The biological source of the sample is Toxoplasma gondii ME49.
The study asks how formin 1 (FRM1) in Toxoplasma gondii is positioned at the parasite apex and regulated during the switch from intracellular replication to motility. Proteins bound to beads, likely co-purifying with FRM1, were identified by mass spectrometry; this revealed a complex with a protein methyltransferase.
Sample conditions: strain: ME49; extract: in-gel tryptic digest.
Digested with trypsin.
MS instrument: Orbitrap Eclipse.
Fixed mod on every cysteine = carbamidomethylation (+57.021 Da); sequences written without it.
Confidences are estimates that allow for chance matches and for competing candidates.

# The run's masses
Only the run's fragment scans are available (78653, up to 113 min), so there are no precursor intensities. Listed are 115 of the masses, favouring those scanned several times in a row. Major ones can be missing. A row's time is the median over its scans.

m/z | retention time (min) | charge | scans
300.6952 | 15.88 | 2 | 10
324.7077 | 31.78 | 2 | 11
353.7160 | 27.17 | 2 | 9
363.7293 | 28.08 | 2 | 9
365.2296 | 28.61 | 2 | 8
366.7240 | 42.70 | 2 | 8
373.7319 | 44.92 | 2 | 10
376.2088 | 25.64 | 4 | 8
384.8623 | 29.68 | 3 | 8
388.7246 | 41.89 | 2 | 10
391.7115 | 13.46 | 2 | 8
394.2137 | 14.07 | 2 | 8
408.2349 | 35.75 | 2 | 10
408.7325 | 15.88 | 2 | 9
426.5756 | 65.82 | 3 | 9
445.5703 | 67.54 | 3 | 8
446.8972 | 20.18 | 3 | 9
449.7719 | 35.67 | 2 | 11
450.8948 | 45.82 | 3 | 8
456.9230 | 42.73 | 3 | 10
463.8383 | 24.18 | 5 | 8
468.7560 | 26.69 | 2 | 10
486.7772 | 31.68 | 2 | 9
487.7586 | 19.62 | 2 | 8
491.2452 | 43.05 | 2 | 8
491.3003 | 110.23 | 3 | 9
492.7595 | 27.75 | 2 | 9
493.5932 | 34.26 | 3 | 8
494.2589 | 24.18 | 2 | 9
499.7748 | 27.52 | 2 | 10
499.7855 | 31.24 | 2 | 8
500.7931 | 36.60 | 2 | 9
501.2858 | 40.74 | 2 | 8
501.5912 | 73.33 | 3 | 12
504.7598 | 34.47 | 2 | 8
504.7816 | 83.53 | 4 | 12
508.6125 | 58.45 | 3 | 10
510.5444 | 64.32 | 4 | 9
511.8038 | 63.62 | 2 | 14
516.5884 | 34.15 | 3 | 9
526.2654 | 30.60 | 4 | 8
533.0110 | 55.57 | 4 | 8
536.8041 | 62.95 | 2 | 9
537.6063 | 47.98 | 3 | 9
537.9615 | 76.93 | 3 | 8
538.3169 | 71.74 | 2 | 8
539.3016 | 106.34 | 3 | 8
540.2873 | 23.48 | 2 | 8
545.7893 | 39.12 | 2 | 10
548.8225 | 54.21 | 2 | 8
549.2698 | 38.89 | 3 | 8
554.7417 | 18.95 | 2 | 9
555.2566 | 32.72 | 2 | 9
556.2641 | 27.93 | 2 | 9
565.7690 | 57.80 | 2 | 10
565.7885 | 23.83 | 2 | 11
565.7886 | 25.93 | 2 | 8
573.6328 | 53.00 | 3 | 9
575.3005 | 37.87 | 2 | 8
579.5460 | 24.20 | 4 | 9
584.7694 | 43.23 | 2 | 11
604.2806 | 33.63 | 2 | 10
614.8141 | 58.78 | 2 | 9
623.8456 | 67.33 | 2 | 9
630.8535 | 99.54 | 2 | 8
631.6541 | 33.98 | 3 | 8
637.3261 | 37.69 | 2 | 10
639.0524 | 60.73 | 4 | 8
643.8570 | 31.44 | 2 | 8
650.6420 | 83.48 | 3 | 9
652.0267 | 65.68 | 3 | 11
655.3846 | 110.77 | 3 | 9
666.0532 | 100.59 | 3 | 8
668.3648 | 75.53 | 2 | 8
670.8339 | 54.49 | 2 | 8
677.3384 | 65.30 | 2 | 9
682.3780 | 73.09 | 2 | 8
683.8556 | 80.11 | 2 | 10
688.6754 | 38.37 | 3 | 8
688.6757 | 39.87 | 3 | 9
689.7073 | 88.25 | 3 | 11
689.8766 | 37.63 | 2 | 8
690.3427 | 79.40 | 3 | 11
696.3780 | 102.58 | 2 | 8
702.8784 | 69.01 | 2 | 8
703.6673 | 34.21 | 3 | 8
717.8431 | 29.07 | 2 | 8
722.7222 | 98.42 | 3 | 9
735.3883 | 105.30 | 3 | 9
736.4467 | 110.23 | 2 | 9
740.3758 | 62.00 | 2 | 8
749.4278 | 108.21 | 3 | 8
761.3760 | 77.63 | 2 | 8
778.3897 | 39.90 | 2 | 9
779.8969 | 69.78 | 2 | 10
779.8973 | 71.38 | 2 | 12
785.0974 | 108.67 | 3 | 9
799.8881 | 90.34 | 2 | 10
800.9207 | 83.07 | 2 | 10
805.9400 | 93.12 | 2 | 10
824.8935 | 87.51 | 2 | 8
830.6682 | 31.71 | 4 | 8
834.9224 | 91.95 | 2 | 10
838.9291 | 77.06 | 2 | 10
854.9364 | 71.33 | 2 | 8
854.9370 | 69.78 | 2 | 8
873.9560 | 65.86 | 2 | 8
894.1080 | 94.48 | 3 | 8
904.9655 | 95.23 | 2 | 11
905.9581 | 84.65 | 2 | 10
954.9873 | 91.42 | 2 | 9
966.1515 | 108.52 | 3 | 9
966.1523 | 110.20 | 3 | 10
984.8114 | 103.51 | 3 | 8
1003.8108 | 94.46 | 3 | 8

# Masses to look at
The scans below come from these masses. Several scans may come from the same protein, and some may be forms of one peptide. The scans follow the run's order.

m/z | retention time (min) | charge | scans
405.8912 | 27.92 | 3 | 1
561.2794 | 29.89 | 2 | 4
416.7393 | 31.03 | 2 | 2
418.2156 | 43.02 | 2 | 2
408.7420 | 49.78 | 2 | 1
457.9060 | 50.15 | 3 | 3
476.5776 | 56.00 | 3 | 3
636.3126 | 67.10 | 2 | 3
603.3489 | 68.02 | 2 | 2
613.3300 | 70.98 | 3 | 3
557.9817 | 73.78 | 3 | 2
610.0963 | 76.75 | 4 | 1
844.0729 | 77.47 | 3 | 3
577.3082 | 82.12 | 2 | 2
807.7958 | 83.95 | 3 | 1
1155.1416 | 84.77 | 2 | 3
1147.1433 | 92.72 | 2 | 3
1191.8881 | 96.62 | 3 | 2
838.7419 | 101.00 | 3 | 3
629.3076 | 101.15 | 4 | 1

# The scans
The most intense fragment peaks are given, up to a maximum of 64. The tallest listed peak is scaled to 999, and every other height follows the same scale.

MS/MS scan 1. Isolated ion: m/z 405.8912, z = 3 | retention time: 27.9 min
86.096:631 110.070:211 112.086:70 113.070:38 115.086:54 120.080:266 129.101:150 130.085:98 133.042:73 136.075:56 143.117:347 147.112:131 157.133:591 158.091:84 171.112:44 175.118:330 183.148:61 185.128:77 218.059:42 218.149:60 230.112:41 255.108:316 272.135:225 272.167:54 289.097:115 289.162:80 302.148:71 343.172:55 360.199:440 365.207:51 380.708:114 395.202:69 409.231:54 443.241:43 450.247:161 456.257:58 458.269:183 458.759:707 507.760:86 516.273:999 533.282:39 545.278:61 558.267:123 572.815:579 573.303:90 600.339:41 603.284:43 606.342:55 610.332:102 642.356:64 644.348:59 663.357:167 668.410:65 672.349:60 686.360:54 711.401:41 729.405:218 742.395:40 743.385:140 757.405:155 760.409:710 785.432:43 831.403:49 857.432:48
Annotated peaks: 175.12 = y1+ | 289.16 = y2+ | 360.20 = y3+ | 663.36 = y6+ | 760.41 = y7+ | 380.71 = y7++ | 458.76 = y8++ | 516.27 = y9++ | 572.82 = y10++ | 185.13 = b2+ | 456.26 = b4+ | 610.33 = b6+ | 757.41 = b7+ | 158.09 = y1-NH3+ | 272.14 = y2-NH3+ | 343.17 = y3-NH3+ | 743.39 = y7-NH3+ | 450.25 = y8-NH3++ | 507.76 = y9-NH3++ | 157.13 = a2+ | 729.41 = a7+ | 143.12 = int(VA-CO) | 171.11 = int(VA) | 302.15 = int(PGF) | 86.10 = immonium L/I | 112.09 = immonium R-NH3 | 120.08 = immonium F
Candidates:
1) ALDRPGFVANR (confidence 0.99)

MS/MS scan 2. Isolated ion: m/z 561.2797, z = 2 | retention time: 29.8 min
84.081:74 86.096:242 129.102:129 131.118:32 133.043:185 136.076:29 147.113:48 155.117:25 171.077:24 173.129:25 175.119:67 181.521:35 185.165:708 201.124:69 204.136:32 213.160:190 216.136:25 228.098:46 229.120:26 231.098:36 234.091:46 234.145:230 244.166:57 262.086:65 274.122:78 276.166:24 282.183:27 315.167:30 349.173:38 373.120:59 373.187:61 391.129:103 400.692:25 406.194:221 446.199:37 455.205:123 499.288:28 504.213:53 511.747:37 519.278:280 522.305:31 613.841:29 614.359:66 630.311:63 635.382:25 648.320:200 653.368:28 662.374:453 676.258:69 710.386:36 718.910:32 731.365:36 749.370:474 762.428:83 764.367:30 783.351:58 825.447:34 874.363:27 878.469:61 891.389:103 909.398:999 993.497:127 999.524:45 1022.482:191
Annotated peaks: 147.11 = y1+ | 234.15 = y2+ | 349.17 = y3+ | 406.19 = y4+ | 519.28 = y5+ | 648.32 = y6+ | 749.37 = y7+ | 909.40 = y8+ | 455.21 = y8++ | 1022.48 = y9+ | 511.75 = y9++ | 213.16 = b2+ | 373.19 = b3+ | 129.10 = y1-H2O+ | 216.14 = y2-H2O+ | 630.31 = y6-H2O+ | 731.37 = y7-H2O+ | 891.39 = y8-H2O+ | 446.20 = y8-H2O++ | 185.17 = a2+ | 231.10 = int(TE) | 234.09 = int(CT-CO) | 262.09 = int(CT) | 274.12 = int(LC) | 373.12 = int(CTE-H2O) | 391.13 = int(CTE) | 504.21 = int(LCTE) | 84.08 = immonium K-NH3 | 86.10 = immonium L/I | 133.04 = immonium C(cam)
Candidates:
1) VLCTELGDSK (confidence 0.99)

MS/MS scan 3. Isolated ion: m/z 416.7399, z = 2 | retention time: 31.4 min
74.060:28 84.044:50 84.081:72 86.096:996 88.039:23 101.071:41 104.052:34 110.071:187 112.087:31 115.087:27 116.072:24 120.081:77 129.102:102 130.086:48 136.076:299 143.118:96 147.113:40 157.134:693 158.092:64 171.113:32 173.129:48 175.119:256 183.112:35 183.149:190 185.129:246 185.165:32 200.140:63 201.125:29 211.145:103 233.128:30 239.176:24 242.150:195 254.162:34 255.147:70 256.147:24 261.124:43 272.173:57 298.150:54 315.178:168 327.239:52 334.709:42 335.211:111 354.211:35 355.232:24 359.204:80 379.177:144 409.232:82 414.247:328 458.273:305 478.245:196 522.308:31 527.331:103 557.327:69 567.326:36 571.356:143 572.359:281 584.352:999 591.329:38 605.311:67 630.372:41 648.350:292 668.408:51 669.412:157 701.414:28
Annotated peaks: 175.12 = y1+ | 379.18 = y3+ | 478.25 = y4+ | 591.33 = y5+ | 648.35 = y6+ | 185.13 = b2+ | 242.15 = b3+ | 355.23 = b4+ | 158.09 = y1-NH3+ | 315.18 = y3-CH4SO+ | 414.25 = y4-CH4SO+ | 527.33 = y5-CH4SO+ | 584.35 = y6-CH4SO+ | 157.13 = a2+ | 327.24 = a4+ | 86.10 = immonium L/I | 104.05 = immonium M | 112.09 = immonium R-NH3
Candidates:
1) ALGLVGM[Oxidation]R (confidence 0.99)

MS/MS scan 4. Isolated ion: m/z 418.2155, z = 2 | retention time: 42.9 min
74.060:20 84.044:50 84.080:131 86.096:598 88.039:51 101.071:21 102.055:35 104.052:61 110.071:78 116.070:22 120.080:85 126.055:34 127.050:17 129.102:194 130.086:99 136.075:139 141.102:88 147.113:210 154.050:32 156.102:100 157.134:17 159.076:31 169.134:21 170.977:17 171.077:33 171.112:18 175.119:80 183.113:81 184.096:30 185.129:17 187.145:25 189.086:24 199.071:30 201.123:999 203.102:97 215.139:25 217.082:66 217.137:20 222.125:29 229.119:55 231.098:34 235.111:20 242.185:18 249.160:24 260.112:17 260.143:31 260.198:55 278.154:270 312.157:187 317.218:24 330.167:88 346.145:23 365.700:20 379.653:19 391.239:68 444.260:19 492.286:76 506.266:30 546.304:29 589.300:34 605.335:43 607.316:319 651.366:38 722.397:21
Annotated peaks: 147.11 = y1+ | 278.15 = y2+ | 391.24 = y3+ | 492.29 = y4+ | 607.32 = y5+ | 229.12 = b2+ | 129.10 = y1-H2O+ | 130.09 = y1-NH3+ | 260.14 = y2-H2O+ | 589.30 = y5-H2O+ | 88.04 = a1+ | 201.12 = a2+ | 187.15 = int(TI-CO) | 189.09 = int(DT-CO) | 199.07 = int(DT-H2O) | 215.14 = int(TI) | 217.08 = int(DT) | 312.16 = int(IDT-H2O) | 330.17 = int(IDT) | 74.06 = immonium T | 84.08 = immonium K-NH3 | 86.10 = immonium L/I | 104.05 = immonium M
Candidates:
1) DIDTIMK (confidence 0.99)

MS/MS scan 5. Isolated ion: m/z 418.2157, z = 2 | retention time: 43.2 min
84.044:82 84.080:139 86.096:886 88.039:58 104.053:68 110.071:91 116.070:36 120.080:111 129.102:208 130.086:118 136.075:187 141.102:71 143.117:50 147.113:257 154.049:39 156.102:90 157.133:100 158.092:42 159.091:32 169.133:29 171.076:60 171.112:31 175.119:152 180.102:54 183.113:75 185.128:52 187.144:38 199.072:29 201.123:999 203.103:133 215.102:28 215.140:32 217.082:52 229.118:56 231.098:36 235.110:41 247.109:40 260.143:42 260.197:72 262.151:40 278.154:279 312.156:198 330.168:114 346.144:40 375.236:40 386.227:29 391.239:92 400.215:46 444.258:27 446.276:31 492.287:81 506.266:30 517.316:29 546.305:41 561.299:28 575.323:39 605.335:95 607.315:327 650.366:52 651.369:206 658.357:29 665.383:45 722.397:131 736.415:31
The same precursor as scan 4 and at about the same time. The peaks in common include scan 4's b2+, y1+, y2+, y3+, y4+ and y5+.
Annotated peaks: 147.11 = y1+ | 278.15 = y2+ | 391.24 = y3+ | 492.29 = y4+ | 607.32 = y5+ | 229.12 = b2+ | 129.10 = y1-H2O+ | 130.09 = y1-NH3+ | 260.14 = y2-H2O+ | 88.04 = a1+ | 201.12 = a2+ | 187.14 = int(TI-CO) | 199.07 = int(DT-H2O) | 215.14 = int(TI) | 217.08 = int(DT) | 312.16 = int(IDT-H2O) | 330.17 = int(IDT) | 84.08 = immonium K-NH3 | 86.10 = immonium L/I | 104.05 = immonium M
Candidates:
1) DIDTIMK (confidence 0.98)

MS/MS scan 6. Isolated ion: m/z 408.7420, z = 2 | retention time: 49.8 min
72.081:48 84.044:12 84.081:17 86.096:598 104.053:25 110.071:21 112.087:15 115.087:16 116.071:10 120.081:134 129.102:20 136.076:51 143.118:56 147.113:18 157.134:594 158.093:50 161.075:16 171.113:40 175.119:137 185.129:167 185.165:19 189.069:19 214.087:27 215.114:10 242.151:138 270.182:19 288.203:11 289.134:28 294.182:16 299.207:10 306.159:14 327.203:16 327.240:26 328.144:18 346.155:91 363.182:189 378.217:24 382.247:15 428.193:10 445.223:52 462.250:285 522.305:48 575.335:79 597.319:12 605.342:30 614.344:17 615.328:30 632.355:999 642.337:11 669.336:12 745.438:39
Relative to scan 3, the neutral mass is about 16.00 Da lighter. Recurring here: scan 3's b2+, b3+ and y1+. Shifted by that mass: scan 3's y3+ to 363.18, y4+ to 462.25, y5+ to 575.34, y6+ to 632.36.
Annotated peaks: 175.12 = y1+ | 306.16 = y2+ | 363.18 = y3+ | 462.25 = y4+ | 575.34 = y5+ | 632.36 = y6+ | 745.44 = y7+ | 185.13 = b2+ | 242.15 = b3+ | 158.09 = y1-NH3+ | 289.13 = y2-NH3+ | 346.16 = y3-NH3+ | 445.22 = y4-NH3+ | 615.33 = y6-NH3+ | 157.13 = a2+ | 143.12 = int(LG-CO) | 161.08 = int(GM-CO) | 171.11 = int(LG) | 189.07 = int(GM) | 270.18 = int(GLV) | 327.20 = int(GLVG) | 72.08 = immonium V | 86.10 = immonium L/I | 104.05 = immonium M | 112.09 = immonium R-NH3
Candidates:
1) ALGLVGMR (confidence 0.99)

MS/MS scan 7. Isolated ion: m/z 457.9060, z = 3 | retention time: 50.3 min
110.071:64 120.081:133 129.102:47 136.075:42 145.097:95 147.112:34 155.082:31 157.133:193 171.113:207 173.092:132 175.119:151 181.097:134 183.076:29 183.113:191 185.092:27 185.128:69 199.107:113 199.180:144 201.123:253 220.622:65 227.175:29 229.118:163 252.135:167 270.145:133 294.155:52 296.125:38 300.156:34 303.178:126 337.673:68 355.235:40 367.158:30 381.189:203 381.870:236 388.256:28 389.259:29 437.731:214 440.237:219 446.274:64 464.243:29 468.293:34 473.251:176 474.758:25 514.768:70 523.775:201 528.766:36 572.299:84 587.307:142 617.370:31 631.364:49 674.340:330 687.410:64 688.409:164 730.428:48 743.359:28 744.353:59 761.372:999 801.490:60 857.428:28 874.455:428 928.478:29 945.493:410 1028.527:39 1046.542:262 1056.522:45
Annotated peaks: 175.12 = y1+ | 303.18 = y2+ | 440.24 = y3+ | 220.62 = y3++ | 587.31 = y4+ | 294.16 = y4++ | 674.34 = y5+ | 337.67 = y5++ | 761.37 = y6+ | 381.19 = y6++ | 874.46 = y7+ | 437.73 = y7++ | 945.49 = y8+ | 473.25 = y8++ | 1046.54 = y9+ | 523.78 = y9++ | 572.30 = y10++ | 381.87 = y10+++ | 229.12 = b2+ | 743.36 = y6-H2O+ | 857.43 = y7-NH3+ | 464.24 = y8-H2O++ | 1028.53 = y9-H2O+ | 514.77 = y9-H2O++ | 201.12 = a2+ | 145.10 = int(TA-CO) | 155.08 = int(TA-H2O) | 157.13 = int(AL-CO) | 171.11 = int(PT-CO) | 173.09 = int(TA) | 181.10 = int(PT-H2O) | 185.13 = int(AL) | 199.11 = int(PT) | 252.14 = int(PTA-H2O) | 270.15 = int(PTA) | 110.07 = immonium H | 120.08 = immonium F
Candidates:
1) LDPTALSSFHQR (confidence 0.99)

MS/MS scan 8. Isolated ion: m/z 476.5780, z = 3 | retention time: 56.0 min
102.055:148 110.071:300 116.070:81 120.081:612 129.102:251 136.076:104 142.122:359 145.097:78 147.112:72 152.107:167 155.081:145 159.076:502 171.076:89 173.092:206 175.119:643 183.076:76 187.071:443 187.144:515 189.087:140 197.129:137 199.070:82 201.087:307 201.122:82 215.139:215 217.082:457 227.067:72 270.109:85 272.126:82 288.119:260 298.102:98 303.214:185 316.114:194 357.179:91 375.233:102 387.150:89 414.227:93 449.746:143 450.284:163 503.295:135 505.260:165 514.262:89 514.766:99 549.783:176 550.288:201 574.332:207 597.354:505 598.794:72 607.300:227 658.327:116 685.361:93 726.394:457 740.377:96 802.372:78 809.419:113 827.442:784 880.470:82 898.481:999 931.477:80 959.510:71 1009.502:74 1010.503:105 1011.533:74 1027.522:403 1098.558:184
Annotated peaks: 175.12 = y1+ | 303.21 = y2+ | 450.28 = y3+ | 597.35 = y4+ | 726.39 = y5+ | 827.44 = y6+ | 414.23 = y6++ | 898.48 = y7+ | 449.75 = y7++ | 1027.52 = y8+ | 514.26 = y8++ | 1098.56 = y9+ | 549.78 = y9++ | 607.30 = y10++ | 215.14 = b2+ | 880.47 = y7-H2O+ | 1009.50 = y8-H2O+ | 1010.50 = y8-NH3+ | 505.26 = y8-H2O++ | 197.13 = b2-H2O+ | 187.14 = a2+ | 145.10 = int(AT-CO) | 155.08 = int(AT-H2O) | 159.08 = int(DA-CO) | 173.09 = int(AT) | 183.08 = int(AE-H2O) | 187.07 = int(DA) | 189.09 = int(TD-CO) | 199.07 = int(TD-H2O) | 201.09 = int(AE) | 217.08 = int(TD) | 270.11 = int(TDA-H2O) | 272.13 = int(AEA) | 288.12 = int(TDA) | 298.10 = int(DAE-H2O) | 316.11 = int(DAE) | 387.15 = int(DAEA) | 102.06 = immonium E | 120.08 = immonium F | 514.77 = y8++ isotope | 550.29 = y9++ isotope
Candidates:
1) LTDAEATEFFKR (confidence 0.99)

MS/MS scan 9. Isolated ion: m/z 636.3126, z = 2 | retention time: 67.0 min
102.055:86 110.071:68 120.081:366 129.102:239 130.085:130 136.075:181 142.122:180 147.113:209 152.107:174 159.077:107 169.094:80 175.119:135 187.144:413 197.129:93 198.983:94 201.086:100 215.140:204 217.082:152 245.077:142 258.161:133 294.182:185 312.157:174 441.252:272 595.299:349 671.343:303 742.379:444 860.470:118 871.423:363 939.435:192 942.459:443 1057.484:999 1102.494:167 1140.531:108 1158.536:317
Against scan 8, this peptide measures about 156.10 Da lighter. Recurring here: scan 8's b2+. Moved by the same mass: that scan's y2+ to 147.11 (y1+ here), y3+ to 294.18 (y2+ here), y4+ to 441.25 (y3+ here), y6+ to 671.34 (y5+ here), y7+ to 742.38 (y6+ here).
Annotated peaks: 147.11 = y1+ | 294.18 = y2+ | 441.25 = y3+ | 671.34 = y5+ | 742.38 = y6+ | 871.42 = y7+ | 942.46 = y8+ | 1057.48 = y9+ | 1158.54 = y10+ | 215.14 = b2+ | 129.10 = y1-H2O+ | 130.09 = y1-NH3+ | 1140.53 = y10-H2O+ | 197.13 = b2-H2O+ | 312.16 = b3-H2O+ | 187.14 = a2+ | 201.09 = int(AE) | 217.08 = int(TD) | 102.06 = immonium E | 120.08 = immonium F
Candidates:
1) LTDAEATEFFK (confidence 0.99)

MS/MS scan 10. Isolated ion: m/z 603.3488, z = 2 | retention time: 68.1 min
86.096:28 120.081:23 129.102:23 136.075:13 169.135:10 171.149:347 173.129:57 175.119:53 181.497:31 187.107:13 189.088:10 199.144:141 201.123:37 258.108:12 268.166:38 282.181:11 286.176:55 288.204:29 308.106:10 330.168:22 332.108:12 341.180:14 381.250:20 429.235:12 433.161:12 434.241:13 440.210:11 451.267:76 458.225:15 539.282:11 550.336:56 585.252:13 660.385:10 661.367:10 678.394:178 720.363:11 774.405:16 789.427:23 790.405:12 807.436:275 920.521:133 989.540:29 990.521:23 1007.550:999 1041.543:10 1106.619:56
Annotated peaks: 175.12 = y1+ | 288.20 = y2+ | 451.27 = y3+ | 550.34 = y4+ | 678.39 = y5+ | 807.44 = y6+ | 920.52 = y7+ | 1007.55 = y8+ | 1106.62 = y9+ | 199.14 = b2+ | 286.18 = b3+ | 434.24 = y3-NH3+ | 661.37 = y5-NH3+ | 789.43 = y6-H2O+ | 790.41 = y6-NH3+ | 989.54 = y8-H2O+ | 990.52 = y8-NH3+ | 268.17 = b3-H2O+ | 381.25 = b4-H2O+ | 171.15 = a2+ | 173.13 = int(SL-CO) | 187.11 = int(VS) | 201.12 = int(SL) | 258.11 = int(EQ) | 330.17 = int(SLE) | 429.24 = int(VSLE) | 458.23 = int(SLEQ) | 86.10 = immonium L/I | 136.08 = immonium Y
Candidates:
1) VVSLEQVYIR (confidence 0.99)

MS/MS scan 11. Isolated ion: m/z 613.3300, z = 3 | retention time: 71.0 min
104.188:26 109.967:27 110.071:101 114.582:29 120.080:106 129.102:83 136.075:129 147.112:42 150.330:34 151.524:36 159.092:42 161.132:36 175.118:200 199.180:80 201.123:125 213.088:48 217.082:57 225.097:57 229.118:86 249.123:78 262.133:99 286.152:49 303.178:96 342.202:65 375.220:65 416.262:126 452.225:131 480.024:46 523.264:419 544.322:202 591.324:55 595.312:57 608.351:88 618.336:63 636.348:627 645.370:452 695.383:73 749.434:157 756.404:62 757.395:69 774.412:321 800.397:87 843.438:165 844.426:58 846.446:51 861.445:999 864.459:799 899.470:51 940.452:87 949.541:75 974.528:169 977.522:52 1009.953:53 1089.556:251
Annotated peaks: 175.12 = y1+ | 303.18 = y2+ | 416.26 = y3+ | 544.32 = y4+ | 645.37 = y5+ | 774.41 = y6+ | 861.45 = y7+ | 974.53 = y8+ | 1089.56 = y9+ | 225.10 = b2+ | 452.23 = b4+ | 523.26 = b5+ | 262.13 = b5++ | 636.35 = b6+ | 749.43 = b7+ | 375.22 = b7++ | 864.46 = b8+ | 286.15 = y2-NH3+ | 756.40 = y6-H2O+ | 843.44 = y7-H2O+ | 844.43 = y7-NH3+ | 618.34 = b6-H2O+ | 846.45 = b8-H2O+ | 608.35 = a6+ | 201.12 = int(IS) | 217.08 = int(SE) | 229.12 = int(LD) | 342.20 = int(LLD) | 110.07 = immonium H
Candidates:
1) HSQVALLDISETQLQR (confidence 0.99)

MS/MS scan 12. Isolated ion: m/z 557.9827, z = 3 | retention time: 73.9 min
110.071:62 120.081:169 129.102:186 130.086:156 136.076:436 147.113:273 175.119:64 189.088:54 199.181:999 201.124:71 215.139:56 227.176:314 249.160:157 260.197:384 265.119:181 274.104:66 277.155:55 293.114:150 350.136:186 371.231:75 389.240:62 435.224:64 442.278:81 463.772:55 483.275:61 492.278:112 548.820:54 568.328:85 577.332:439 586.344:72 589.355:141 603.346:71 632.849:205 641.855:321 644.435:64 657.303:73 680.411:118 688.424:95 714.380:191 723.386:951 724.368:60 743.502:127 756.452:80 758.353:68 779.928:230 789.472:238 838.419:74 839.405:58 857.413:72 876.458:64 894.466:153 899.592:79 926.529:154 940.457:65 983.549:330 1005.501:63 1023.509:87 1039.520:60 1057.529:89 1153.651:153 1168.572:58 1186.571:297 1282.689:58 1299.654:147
Annotated peaks: 147.11 = y1+ | 260.20 = y2+ | 389.24 = y3+ | 589.36 = y5+ | 688.42 = y6+ | 789.47 = y7+ | 926.53 = y8+ | 463.77 = y8++ | 983.55 = y9+ | 492.28 = y9++ | 548.82 = y10++ | 1153.65 = y11+ | 577.33 = y11++ | 1282.69 = y12+ | 641.86 = y12++ | 723.39 = y13++ | 779.93 = y14++ | 227.18 = b2+ | 129.10 = y1-H2O+ | 130.09 = y1-NH3+ | 371.23 = y3-H2O+ | 483.28 = y9-H2O++ | 568.33 = y11-H2O++ | 632.85 = y12-H2O++ | 714.38 = y13-H2O++ | 199.18 = a2+ | 201.12 = int(TV) | 249.16 = int(LY-CO) | 265.12 = int(YE-CO) | 277.16 = int(LY) | 293.11 = int(YE) | 350.14 = int(YEG) | 110.07 = immonium H | 136.08 = immonium Y
Candidates:
1) LLYEGLGHTVTVEIK (confidence 0.99)

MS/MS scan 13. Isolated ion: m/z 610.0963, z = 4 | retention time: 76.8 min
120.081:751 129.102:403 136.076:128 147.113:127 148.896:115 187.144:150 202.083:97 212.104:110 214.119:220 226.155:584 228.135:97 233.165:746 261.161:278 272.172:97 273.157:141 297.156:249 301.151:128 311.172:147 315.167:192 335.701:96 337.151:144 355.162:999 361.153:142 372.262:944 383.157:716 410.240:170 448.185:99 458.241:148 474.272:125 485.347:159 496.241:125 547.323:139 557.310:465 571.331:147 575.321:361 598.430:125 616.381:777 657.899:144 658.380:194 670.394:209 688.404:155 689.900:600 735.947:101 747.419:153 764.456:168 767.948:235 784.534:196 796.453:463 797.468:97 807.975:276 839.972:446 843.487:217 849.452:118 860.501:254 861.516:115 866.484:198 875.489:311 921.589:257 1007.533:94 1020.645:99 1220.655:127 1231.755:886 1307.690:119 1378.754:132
Annotated peaks: 147.11 = y1+ | 372.26 = y3+ | 485.35 = y4+ | 598.43 = y5+ | 784.53 = y7+ | 921.59 = y8+ | 1231.76 = y11+ | 616.38 = y11++ | 689.90 = y12++ | 767.95 = y14++ | 796.45 = y15++ | 839.97 = y16++ | 875.49 = y17++ | 261.16 = b2+ | 474.27 = b5+ | 575.32 = b6+ | 688.40 = b7+ | 129.10 = y1-H2O+ | 657.90 = y12-CH4SO++ | 735.95 = y14-CH4SO++ | 764.46 = y15-CH4SO++ | 807.98 = y16-CH4SO++ | 843.49 = y17-CH4SO++ | 866.48 = y17-H2O++ | 557.31 = b6-H2O+ | 670.39 = b7-H2O+ | 233.17 = a2+ | 547.32 = a6+ | 202.08 = int(SGG) | 212.10 = int(PN) | 214.12 = int(NV) | 226.16 = int(PK) | 228.14 = int(LGG) | 301.15 = int(SGGV) | 311.17 = int(PNV) | 315.17 = int(GGVT) | 361.15 = int(GGVM[Oxidation]) | 120.08 = immonium F
Candidates:
1) FLGGVTIASGGVM[Oxidation]PNVHSVLLPKK (confidence 0.99)

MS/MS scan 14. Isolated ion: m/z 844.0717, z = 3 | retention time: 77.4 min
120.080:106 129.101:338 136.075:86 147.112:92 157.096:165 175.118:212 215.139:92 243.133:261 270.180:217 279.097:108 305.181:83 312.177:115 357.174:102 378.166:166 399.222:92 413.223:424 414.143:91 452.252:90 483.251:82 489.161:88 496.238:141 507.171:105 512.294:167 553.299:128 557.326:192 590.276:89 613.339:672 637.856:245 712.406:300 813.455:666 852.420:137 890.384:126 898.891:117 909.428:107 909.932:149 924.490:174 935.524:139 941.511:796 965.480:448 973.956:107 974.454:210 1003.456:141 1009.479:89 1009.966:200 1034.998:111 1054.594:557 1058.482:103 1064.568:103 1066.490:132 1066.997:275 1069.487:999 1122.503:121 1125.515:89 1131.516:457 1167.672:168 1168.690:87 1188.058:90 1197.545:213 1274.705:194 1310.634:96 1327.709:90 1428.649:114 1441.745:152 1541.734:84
Annotated peaks: 175.12 = y1+ | 312.18 = y2+ | 413.22 = y3+ | 512.29 = y4+ | 613.34 = y5+ | 712.41 = y6+ | 813.46 = y7+ | 941.51 = y8+ | 1054.59 = y9+ | 1167.67 = y10+ | 1327.71 = y11+ | 1441.75 = y12+ | 909.43 = y15++ | 973.96 = y16++ | 1009.48 = y17++ | 1066.49 = y18++ | 157.10 = b2+ | 270.18 = b3+ | 399.22 = b4+ | 924.49 = y8-NH3+ | 1122.50 = y19-NH3++ | 496.24 = b5-NH3+ | 129.10 = a2+ | 215.14 = int(LE-CO) | 243.13 = int(LE) | 357.17 = int(LEN) | 909.93 = y15++ isotope | 974.45 = y16++ isotope | 1067.00 = y18++ isotope
Candidates:
1) GVLENAEDNM[Oxidation]NCLLQTVTVTHR (confidence 0.99)

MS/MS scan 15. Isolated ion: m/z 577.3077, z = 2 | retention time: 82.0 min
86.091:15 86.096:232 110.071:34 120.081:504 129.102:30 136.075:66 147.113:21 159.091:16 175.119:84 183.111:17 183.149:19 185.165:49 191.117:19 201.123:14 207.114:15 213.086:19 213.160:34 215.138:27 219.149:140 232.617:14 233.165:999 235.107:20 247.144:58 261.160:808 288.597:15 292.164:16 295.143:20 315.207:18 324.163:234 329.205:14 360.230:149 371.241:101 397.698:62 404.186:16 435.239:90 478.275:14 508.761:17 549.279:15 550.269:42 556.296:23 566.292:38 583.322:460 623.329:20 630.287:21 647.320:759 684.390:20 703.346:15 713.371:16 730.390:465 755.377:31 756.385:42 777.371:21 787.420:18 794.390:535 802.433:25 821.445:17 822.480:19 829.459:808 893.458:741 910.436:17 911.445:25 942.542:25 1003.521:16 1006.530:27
Annotated peaks: 175.12 = y1+ | 435.24 = y3+ | 550.27 = y4+ | 647.32 = y5+ | 324.16 = y5++ | 794.39 = y6+ | 397.70 = y6++ | 893.46 = y7+ | 261.16 = b2+ | 360.23 = b3+ | 371.24 = y3-CH4SO+ | 583.32 = y5-CH4SO+ | 630.29 = y5-NH3+ | 292.16 = y5-CH4SO++ | 730.39 = y6-CH4SO+ | 829.46 = y7-CH4SO+ | 942.54 = y8-CH4SO+ | 233.17 = a2+ | 185.17 = int(IV-CO) | 213.09 = int(PD) | 213.16 = int(IV) | 219.15 = int(VF-CO) | 247.14 = int(VF) | 86.10 = immonium L/I | 120.08 = immonium F
Candidates:
1) FIVFPDM[Oxidation]LR (confidence 0.99)

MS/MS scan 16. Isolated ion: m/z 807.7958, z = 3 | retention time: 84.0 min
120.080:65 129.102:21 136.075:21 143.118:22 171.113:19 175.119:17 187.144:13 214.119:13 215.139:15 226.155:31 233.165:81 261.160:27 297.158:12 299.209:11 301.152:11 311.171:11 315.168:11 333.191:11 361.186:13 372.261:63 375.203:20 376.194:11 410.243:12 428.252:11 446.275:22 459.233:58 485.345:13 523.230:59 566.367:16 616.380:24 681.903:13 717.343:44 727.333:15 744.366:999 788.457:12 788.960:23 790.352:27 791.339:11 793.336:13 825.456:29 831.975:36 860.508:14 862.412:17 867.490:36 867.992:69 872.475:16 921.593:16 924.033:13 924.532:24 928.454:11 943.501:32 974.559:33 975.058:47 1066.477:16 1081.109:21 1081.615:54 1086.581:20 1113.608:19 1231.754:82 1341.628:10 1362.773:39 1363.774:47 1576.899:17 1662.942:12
Relative to scan 13, the neutral mass is about 15.99 Da lighter. The peaks in common include scan 13's b2+, y3+, y4+, y8+, y11+ and y11++. Shifted by that mass, divided by the ion's charge: that scan's y12++ to 681.90, y15++ to 788.46, y16++ to 831.98, y17++ to 867.49.
Annotated peaks: 372.26 = y3+ | 485.35 = y4+ | 921.59 = y8+ | 1231.75 = y11+ | 616.38 = y11++ | 681.90 = y12++ | 788.46 = y15++ | 1662.94 = y16+ | 831.98 = y16++ | 867.49 = y17++ | 924.03 = y18++ | 974.56 = y19++ | 1081.11 = y22++ | 261.16 = b2+ | 375.20 = b4+ | 129.10 = y1-H2O+ | 233.17 = a2+ | 214.12 = int(GGV) | 301.15 = int(SGGV) | 311.17 = int(PNV) | 315.17 = int(GGVT) | 120.08 = immonium F | 867.99 = y17++ isotope | 924.53 = y18++ isotope | 975.06 = y19++ isotope | 1081.62 = y22++ isotope
Candidates:
1) FLGGVTIASGGVMPNVHSVLLPKK (confidence 0.99)

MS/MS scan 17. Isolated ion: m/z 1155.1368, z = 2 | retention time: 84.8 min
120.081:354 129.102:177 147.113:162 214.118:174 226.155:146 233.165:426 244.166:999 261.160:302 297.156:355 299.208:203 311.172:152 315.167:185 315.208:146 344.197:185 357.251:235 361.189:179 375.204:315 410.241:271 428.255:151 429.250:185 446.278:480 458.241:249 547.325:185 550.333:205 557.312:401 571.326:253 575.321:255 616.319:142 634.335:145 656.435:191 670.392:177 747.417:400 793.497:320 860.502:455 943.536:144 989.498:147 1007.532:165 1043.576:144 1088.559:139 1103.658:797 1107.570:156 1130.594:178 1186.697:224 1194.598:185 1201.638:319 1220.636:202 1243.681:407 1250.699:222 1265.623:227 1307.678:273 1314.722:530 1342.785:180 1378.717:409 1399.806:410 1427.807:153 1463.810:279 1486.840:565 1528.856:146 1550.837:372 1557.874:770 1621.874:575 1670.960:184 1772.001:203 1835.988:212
Relative to scan 13, the neutral mass is about 128.10 Da lighter. Recurring here: that scan's b2+, b6+ and y1+. Moved by the same mass: scan 13's y3+ to 244.17 (y2+ here), y4+ to 357.25 (y3+ here), y7+ to 656.44 (y6+ here), y8+ to 793.50 (y7+ here), y11+ to 1103.66 (y10+ here).
Annotated peaks: 147.11 = y1+ | 244.17 = y2+ | 357.25 = y3+ | 656.44 = y6+ | 793.50 = y7+ | 1103.66 = y10+ | 1250.70 = y11+ | 1463.81 = y14+ | 1550.84 = y15+ | 1621.87 = y16+ | 261.16 = b2+ | 375.20 = b4+ | 575.32 = b6+ | 129.10 = y1-H2O+ | 226.16 = y2-H2O+ | 1186.70 = y11-CH4SO+ | 1342.79 = y13-CH4SO+ | 1399.81 = y14-CH4SO+ | 1486.84 = y15-CH4SO+ | 1557.87 = y16-CH4SO+ | 1670.96 = y17-CH4SO+ | 1772.00 = y18-CH4SO+ | 557.31 = b6-H2O+ | 670.39 = b7-H2O+ | 233.17 = a2+ | 547.33 = a6+ | 214.12 = int(GGV) | 311.17 = int(PNV) | 315.17 = int(GGVT) | 634.34 = int(PNVHSV) | 120.08 = immonium F
Candidates:
1) FLGGVTIASGGVM[Oxidation]PNVHSVLLPK (confidence 0.99)

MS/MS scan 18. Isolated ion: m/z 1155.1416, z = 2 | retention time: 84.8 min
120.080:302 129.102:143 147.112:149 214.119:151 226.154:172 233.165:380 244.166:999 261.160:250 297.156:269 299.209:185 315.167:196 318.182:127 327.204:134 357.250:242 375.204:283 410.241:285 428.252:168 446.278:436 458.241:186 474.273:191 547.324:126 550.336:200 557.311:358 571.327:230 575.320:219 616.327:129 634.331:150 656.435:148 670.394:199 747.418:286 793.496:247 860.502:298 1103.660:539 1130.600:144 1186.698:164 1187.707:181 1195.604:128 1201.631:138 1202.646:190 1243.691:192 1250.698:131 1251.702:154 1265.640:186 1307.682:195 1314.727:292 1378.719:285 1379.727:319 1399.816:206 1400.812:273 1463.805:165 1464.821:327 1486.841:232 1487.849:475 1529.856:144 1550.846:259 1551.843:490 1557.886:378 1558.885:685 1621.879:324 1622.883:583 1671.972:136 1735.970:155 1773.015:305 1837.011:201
The same precursor as scan 17 and at about the same time. Shared peaks include scan 17's y3+, y6+, y7+, y10+, y11+, y14+, y15+ and y16+.
Annotated peaks: 147.11 = y1+ | 244.17 = y2+ | 357.25 = y3+ | 656.44 = y6+ | 793.50 = y7+ | 1103.66 = y10+ | 1250.70 = y11+ | 1463.81 = y14+ | 1550.85 = y15+ | 1621.88 = y16+ | 261.16 = b2+ | 318.18 = b3+ | 375.20 = b4+ | 474.27 = b5+ | 575.32 = b6+ | 129.10 = y1-H2O+ | 226.15 = y2-H2O+ | 1186.70 = y11-CH4SO+ | 1399.82 = y14-CH4SO+ | 1486.84 = y15-CH4SO+ | 1557.89 = y16-CH4SO+ | 557.31 = b6-H2O+ | 670.39 = b7-H2O+ | 233.17 = a2+ | 446.28 = a5+ | 547.32 = a6+ | 214.12 = int(GGV) | 315.17 = int(GGVT) | 327.20 = int(LGGV) | 634.33 = int(PNVHSV) | 120.08 = immonium F | 1187.71 = y11-CH4SO+ isotope | 1251.70 = y11+ isotope | 1400.81 = y14-CH4SO+ isotope | 1558.89 = y16-CH4SO+ isotope | 1622.88 = y16+ isotope
Candidates:
1) FLGGVTIASGGVM[Oxidation]PNVHSVLLPK (confidence 0.99)

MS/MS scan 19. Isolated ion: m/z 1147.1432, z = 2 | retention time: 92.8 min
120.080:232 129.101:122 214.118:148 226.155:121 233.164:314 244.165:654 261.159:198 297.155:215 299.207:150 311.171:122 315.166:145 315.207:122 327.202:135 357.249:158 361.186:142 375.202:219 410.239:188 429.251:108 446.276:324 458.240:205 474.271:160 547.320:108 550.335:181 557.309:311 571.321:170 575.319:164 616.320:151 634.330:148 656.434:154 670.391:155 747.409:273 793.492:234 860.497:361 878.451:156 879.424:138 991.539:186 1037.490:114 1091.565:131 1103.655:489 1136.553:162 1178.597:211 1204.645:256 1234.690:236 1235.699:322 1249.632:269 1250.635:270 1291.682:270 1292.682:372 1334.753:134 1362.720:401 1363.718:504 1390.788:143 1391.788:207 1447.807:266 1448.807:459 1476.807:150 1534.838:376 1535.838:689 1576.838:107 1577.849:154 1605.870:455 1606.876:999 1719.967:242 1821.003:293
Against scan 17, the neutral mass is about 15.99 Da lighter. Shared peaks include that scan's b2+, b4+, b6+, y2+, y3+, y6+, y7+ and y10+. Shifted by that mass: scan 17's y11+ to 1234.69, y14+ to 1447.81, y15+ to 1534.84, y16+ to 1605.87.
Annotated peaks: 244.17 = y2+ | 357.25 = y3+ | 656.43 = y6+ | 793.49 = y7+ | 1103.66 = y10+ | 1234.69 = y11+ | 1390.79 = y13+ | 1447.81 = y14+ | 1534.84 = y15+ | 1605.87 = y16+ | 261.16 = b2+ | 375.20 = b4+ | 474.27 = b5+ | 575.32 = b6+ | 129.10 = y1-H2O+ | 226.16 = y2-H2O+ | 557.31 = b6-H2O+ | 670.39 = b7-H2O+ | 233.16 = a2+ | 446.28 = a5+ | 547.32 = a6+ | 214.12 = int(GGV) | 311.17 = int(PNV) | 315.17 = int(GGVT) | 327.20 = int(LGGV) | 634.33 = int(PNVHSV) | 120.08 = immonium F | 1235.70 = y11+ isotope | 1391.79 = y13+ isotope | 1448.81 = y14+ isotope | 1535.84 = y15+ isotope
Candidates:
1) FLGGVTIASGGVMPNVHSVLLPK (confidence 0.99)

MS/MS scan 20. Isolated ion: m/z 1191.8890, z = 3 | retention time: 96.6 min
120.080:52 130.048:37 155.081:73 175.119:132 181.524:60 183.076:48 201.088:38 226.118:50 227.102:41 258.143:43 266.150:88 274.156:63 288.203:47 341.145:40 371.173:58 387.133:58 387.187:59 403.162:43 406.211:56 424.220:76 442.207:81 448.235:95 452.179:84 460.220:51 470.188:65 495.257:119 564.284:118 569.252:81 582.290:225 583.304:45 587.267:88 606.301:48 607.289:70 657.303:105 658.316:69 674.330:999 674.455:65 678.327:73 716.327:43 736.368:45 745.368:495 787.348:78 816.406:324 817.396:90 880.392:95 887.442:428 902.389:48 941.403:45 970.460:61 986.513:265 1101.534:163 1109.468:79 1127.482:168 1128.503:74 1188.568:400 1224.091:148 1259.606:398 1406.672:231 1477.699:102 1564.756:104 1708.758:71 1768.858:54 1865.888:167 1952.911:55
Annotated peaks: 175.12 = y1+ | 288.20 = y2+ | 448.24 = y3+ | 674.33 = y5+ | 745.37 = y6+ | 816.41 = y7+ | 887.44 = y8+ | 986.51 = y9+ | 1101.53 = y10+ | 1188.57 = y11+ | 1259.61 = y12+ | 1406.67 = y13+ | 1477.70 = y14+ | 1564.76 = y15+ | 1768.86 = y17+ | 1865.89 = y18+ | 1952.91 = y19+ | 1224.09 = y25++ | 201.09 = b2+ | 587.27 = b6+ | 787.35 = b8+ | 1127.48 = b12+ | 1708.76 = b19+ | 657.30 = y5-NH3+ | 183.08 = b2-H2O+ | 470.19 = b5-H2O+ | 569.25 = b6-H2O+ | 1109.47 = b12-H2O+ | 155.08 = int(GP) | 226.12 = int(GPA) | 227.10 = int(PE) | 258.14 = int(TGV) | 266.15 = int(PAP) | 341.15 = int(ADGP) | 387.13 = int(PEC) | 387.19 = int(ETGV) | 403.16 = int(ECL) | 424.22 = int(PPASA) | 460.22 = int(PGFSA) | 495.26 = int(PPASAA) | 607.29 = int(PGFSAF) | 120.08 = immonium F
Candidates:
1) EAETGVEADGPAPPASAASPGFSAFASDVAAAPECLR (confidence 0.99)

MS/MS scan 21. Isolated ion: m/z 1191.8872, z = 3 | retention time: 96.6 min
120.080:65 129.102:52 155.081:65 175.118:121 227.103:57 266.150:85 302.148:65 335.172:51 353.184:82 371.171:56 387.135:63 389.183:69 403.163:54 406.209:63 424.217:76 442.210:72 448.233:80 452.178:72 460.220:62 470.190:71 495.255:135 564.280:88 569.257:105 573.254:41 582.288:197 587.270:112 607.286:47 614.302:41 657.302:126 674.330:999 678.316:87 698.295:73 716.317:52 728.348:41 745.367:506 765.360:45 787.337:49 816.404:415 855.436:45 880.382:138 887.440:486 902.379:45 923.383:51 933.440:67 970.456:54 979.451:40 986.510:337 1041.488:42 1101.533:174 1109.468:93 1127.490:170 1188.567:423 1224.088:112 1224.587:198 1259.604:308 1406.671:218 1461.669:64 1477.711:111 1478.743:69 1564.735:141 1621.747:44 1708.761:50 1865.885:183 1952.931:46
Same precursor as scan 20 and at about the same time. Recurring here: scan 20's y11+, y12+, y13+, y14+, y15+, y18+, y19+ and y25++.
Annotated peaks: 175.12 = y1+ | 448.23 = y3+ | 674.33 = y5+ | 745.37 = y6+ | 816.40 = y7+ | 887.44 = y8+ | 986.51 = y9+ | 1101.53 = y10+ | 1188.57 = y11+ | 1259.60 = y12+ | 1406.67 = y13+ | 1477.71 = y14+ | 1564.74 = y15+ | 1865.89 = y18+ | 933.44 = y18++ | 1952.93 = y19+ | 1224.09 = y25++ | 587.27 = b6+ | 716.32 = b7+ | 787.34 = b8+ | 902.38 = b9+ | 1127.49 = b12+ | 1621.75 = b18+ | 1708.76 = b19+ | 657.30 = y5-NH3+ | 728.35 = y6-NH3+ | 470.19 = b5-H2O+ | 569.26 = b6-H2O+ | 698.30 = b7-H2O+ | 1109.47 = b12-H2O+ | 1461.67 = b16-H2O+ | 155.08 = int(GP) | 227.10 = int(PE) | 266.15 = int(PAP) | 302.15 = int(PGF) | 353.18 = int(PPAS) | 387.14 = int(PEC) | 389.18 = int(SPGF) | 403.16 = int(ECL) | 424.22 = int(PPASA) | 460.22 = int(PGFSA) | 495.26 = int(PPASAA) | 607.29 = int(PGFSAF) | 120.08 = immonium F | 1224.59 = y25++ isotope
Candidates:
1) EAETGVEADGPAPPASAASPGFSAFASDVAAAPECLR (confidence 0.99)

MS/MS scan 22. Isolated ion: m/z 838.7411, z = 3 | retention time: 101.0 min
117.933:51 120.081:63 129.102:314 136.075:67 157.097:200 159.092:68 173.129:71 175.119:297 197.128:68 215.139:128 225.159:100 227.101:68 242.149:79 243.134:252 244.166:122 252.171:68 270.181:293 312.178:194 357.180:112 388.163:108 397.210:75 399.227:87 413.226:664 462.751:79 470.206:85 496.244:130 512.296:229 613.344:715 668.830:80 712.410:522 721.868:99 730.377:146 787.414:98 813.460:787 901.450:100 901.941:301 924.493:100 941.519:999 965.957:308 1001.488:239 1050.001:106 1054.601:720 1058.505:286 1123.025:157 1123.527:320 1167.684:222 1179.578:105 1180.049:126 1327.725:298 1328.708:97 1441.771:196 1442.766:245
Against scan 14, the neutral mass is about 15.99 Da lighter. Shared peaks include scan 14's y5+, y6+, y7+, y8+, y9+, y10+, y11+ and y12+. Shifted by that mass, divided by the ion's charge: scan 14's y15++ to 901.45, y16++ to 965.96, y17++ to 1001.49, y18++ to 1058.51.
Annotated peaks: 175.12 = y1+ | 312.18 = y2+ | 413.23 = y3+ | 512.30 = y4+ | 613.34 = y5+ | 712.41 = y6+ | 813.46 = y7+ | 941.52 = y8+ | 1054.60 = y9+ | 1167.68 = y10+ | 1327.73 = y11+ | 1441.77 = y12+ | 901.45 = y15++ | 965.96 = y16++ | 1001.49 = y17++ | 1058.51 = y18++ | 1123.03 = y19++ | 1179.58 = y20++ | 157.10 = b2+ | 270.18 = b3+ | 399.23 = b4+ | 924.49 = y8-NH3+ | 462.75 = y8-NH3++ | 1050.00 = y18-NH3++ | 252.17 = b3-H2O+ | 496.24 = b5-NH3+ | 129.10 = a2+ | 215.14 = int(LE-CO) | 242.15 = int(LQ) | 243.13 = int(LE) | 357.18 = int(LEN) | 388.16 = int(NCL) | 1123.53 = y19++ isotope | 1442.77 = y12+ isotope
Candidates:
1) GVLENAEDNMNCLLQTVTVTHR (confidence 0.99)

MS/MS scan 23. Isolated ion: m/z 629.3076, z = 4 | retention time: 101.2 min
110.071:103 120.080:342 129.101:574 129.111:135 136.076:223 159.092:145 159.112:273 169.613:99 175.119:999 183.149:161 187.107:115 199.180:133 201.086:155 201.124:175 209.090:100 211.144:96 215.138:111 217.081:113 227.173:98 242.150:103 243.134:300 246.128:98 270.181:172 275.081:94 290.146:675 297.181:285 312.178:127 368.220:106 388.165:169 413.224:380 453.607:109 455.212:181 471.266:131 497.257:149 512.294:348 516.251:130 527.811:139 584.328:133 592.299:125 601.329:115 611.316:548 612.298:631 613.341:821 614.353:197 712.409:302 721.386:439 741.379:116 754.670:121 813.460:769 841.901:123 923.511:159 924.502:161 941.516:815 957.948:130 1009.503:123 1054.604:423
The same neutral mass as scan 22, in a different charge state and at about the same time. Recurring here: that scan's y2+, y3+, y4+, y5+, y6+, y7+, y8+ and y9+.
Annotated peaks: 175.12 = y1+ | 312.18 = y2+ | 413.22 = y3+ | 512.29 = y4+ | 613.34 = y5+ | 712.41 = y6+ | 813.46 = y7+ | 941.52 = y8+ | 471.27 = y8++ | 1054.60 = y9+ | 721.39 = y12++ | 270.18 = b3+ | 923.51 = y8-H2O+ | 129.10 = a2+ | 199.18 = int(LL-CO) | 201.09 = int(AE) | 201.12 = int(TV) | 215.14 = int(LE-CO) | 227.17 = int(LL) | 242.15 = int(LQ) | 243.13 = int(LE) | 275.08 = int(NC) | 388.17 = int(NCL) | 110.07 = immonium H
Candidates:
1) GVLENAEDNMNCLLQTVTVTHR (confidence 0.99)

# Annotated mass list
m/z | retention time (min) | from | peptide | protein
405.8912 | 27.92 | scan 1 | ALDRPGFVANR | 3-hydroxyacyl-CoA dehydrogenase, NAD binding domain-containing protein (A0A125YLX3)
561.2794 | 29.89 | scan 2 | VLCTELGDSK | 3-hydroxyacyl-CoA dehydrogenase, NAD binding domain-containing protein (A0A125YLX3)
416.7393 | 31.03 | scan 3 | ALGLVGM[Oxidation]R | Small nuclear ribonucleoprotein Sm D3 (A0A125YS35)
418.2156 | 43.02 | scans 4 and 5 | DIDTIMK | 3-hydroxyacyl-CoA dehydrogenase, NAD binding domain-containing protein (A0A125YLX3)
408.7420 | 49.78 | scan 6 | ALGLVGMR | Small nuclear ribonucleoprotein Sm D3 (A0A125YS35)
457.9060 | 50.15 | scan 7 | LDPTALSSFHQR | 3-hydroxyacyl-CoA dehydrogenase, NAD binding domain-containing protein (A0A125YLX3)
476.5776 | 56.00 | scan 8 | LTDAEATEFFKR | 3-hydroxyacyl-CoA dehydrogenase, NAD binding domain-containing protein (A0A125YLX3)
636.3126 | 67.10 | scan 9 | LTDAEATEFFK | 3-hydroxyacyl-CoA dehydrogenase, NAD binding domain-containing protein (A0A125YLX3)
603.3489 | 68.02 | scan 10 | VVSLEQVYIR | Small nuclear ribonucleoprotein Sm D3 (A0A125YS35)
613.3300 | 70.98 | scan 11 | HSQVALLDISETQLQR | 3-hydroxyacyl-CoA dehydrogenase, NAD binding domain-containing protein (A0A125YLX3)
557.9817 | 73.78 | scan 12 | LLYEGLGHTVTVEIK | Small nuclear ribonucleoprotein Sm D3 (A0A125YS35)
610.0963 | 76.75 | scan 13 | FLGGVTIASGGVM[Oxidation]PNVHSVLLPKK | Histone H2A (A0A125YX75)
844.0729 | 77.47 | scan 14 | GVLENAEDNM[Oxidation]NCLLQTVTVTHR | Small nuclear ribonucleoprotein Sm D3 (A0A125YS35)
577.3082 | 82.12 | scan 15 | FIVFPDM[Oxidation]LR | Small nuclear ribonucleoprotein Sm D3 (A0A125YS35)
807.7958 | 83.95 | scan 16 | FLGGVTIASGGVMPNVHSVLLPKK | Histone H2A (A0A125YX75)
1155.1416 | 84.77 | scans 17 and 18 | FLGGVTIASGGVM[Oxidation]PNVHSVLLPK | Histone H2A (A0A125YX75)
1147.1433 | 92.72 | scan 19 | FLGGVTIASGGVMPNVHSVLLPK | Histone H2A (A0A125YX75)
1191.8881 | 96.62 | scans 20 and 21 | EAETGVEADGPAPPASAASPGFSAFASDVAAAPECLR | 3-hydroxyacyl-CoA dehydrogenase, NAD binding domain-containing protein (A0A125YLX3)
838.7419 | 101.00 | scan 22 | GVLENAEDNMNCLLQTVTVTHR | Small nuclear ribonucleoprotein Sm D3 (A0A125YS35)
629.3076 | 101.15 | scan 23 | GVLENAEDNMNCLLQTVTVTHR | Small nuclear ribonucleoprotein Sm D3 (A0A125YS35)

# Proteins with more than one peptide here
- Scans 1, 2, 4, 5, 7, 8, 9, 11, 20 and 21: 8 peptides of 3-hydroxyacyl-CoA dehydrogenase, NAD binding domain-containing protein (TGME49_232090, A0A125YLX3). These scans cover residues 159-174, 192-203, 209-220, 268-304, 404-414, 436-442 and 469-478 of its 509 residues.
- Scans 3, 6, 10, 12, 14, 15, 22 and 23: 5 peptides of Small nuclear ribonucleoprotein Sm D3 (TGME49_309740, A0A125YS35). These scans cover residues 10-24, 31-52, 56-65, 71-79 and 96-103 of its 131 residues.
- Scans 13, 16, 17, 18 and 19: 2 peptides of Histone H2A (TGME49_261250, A0A125YX75). These scans cover residues 150-173 of its 180 residues.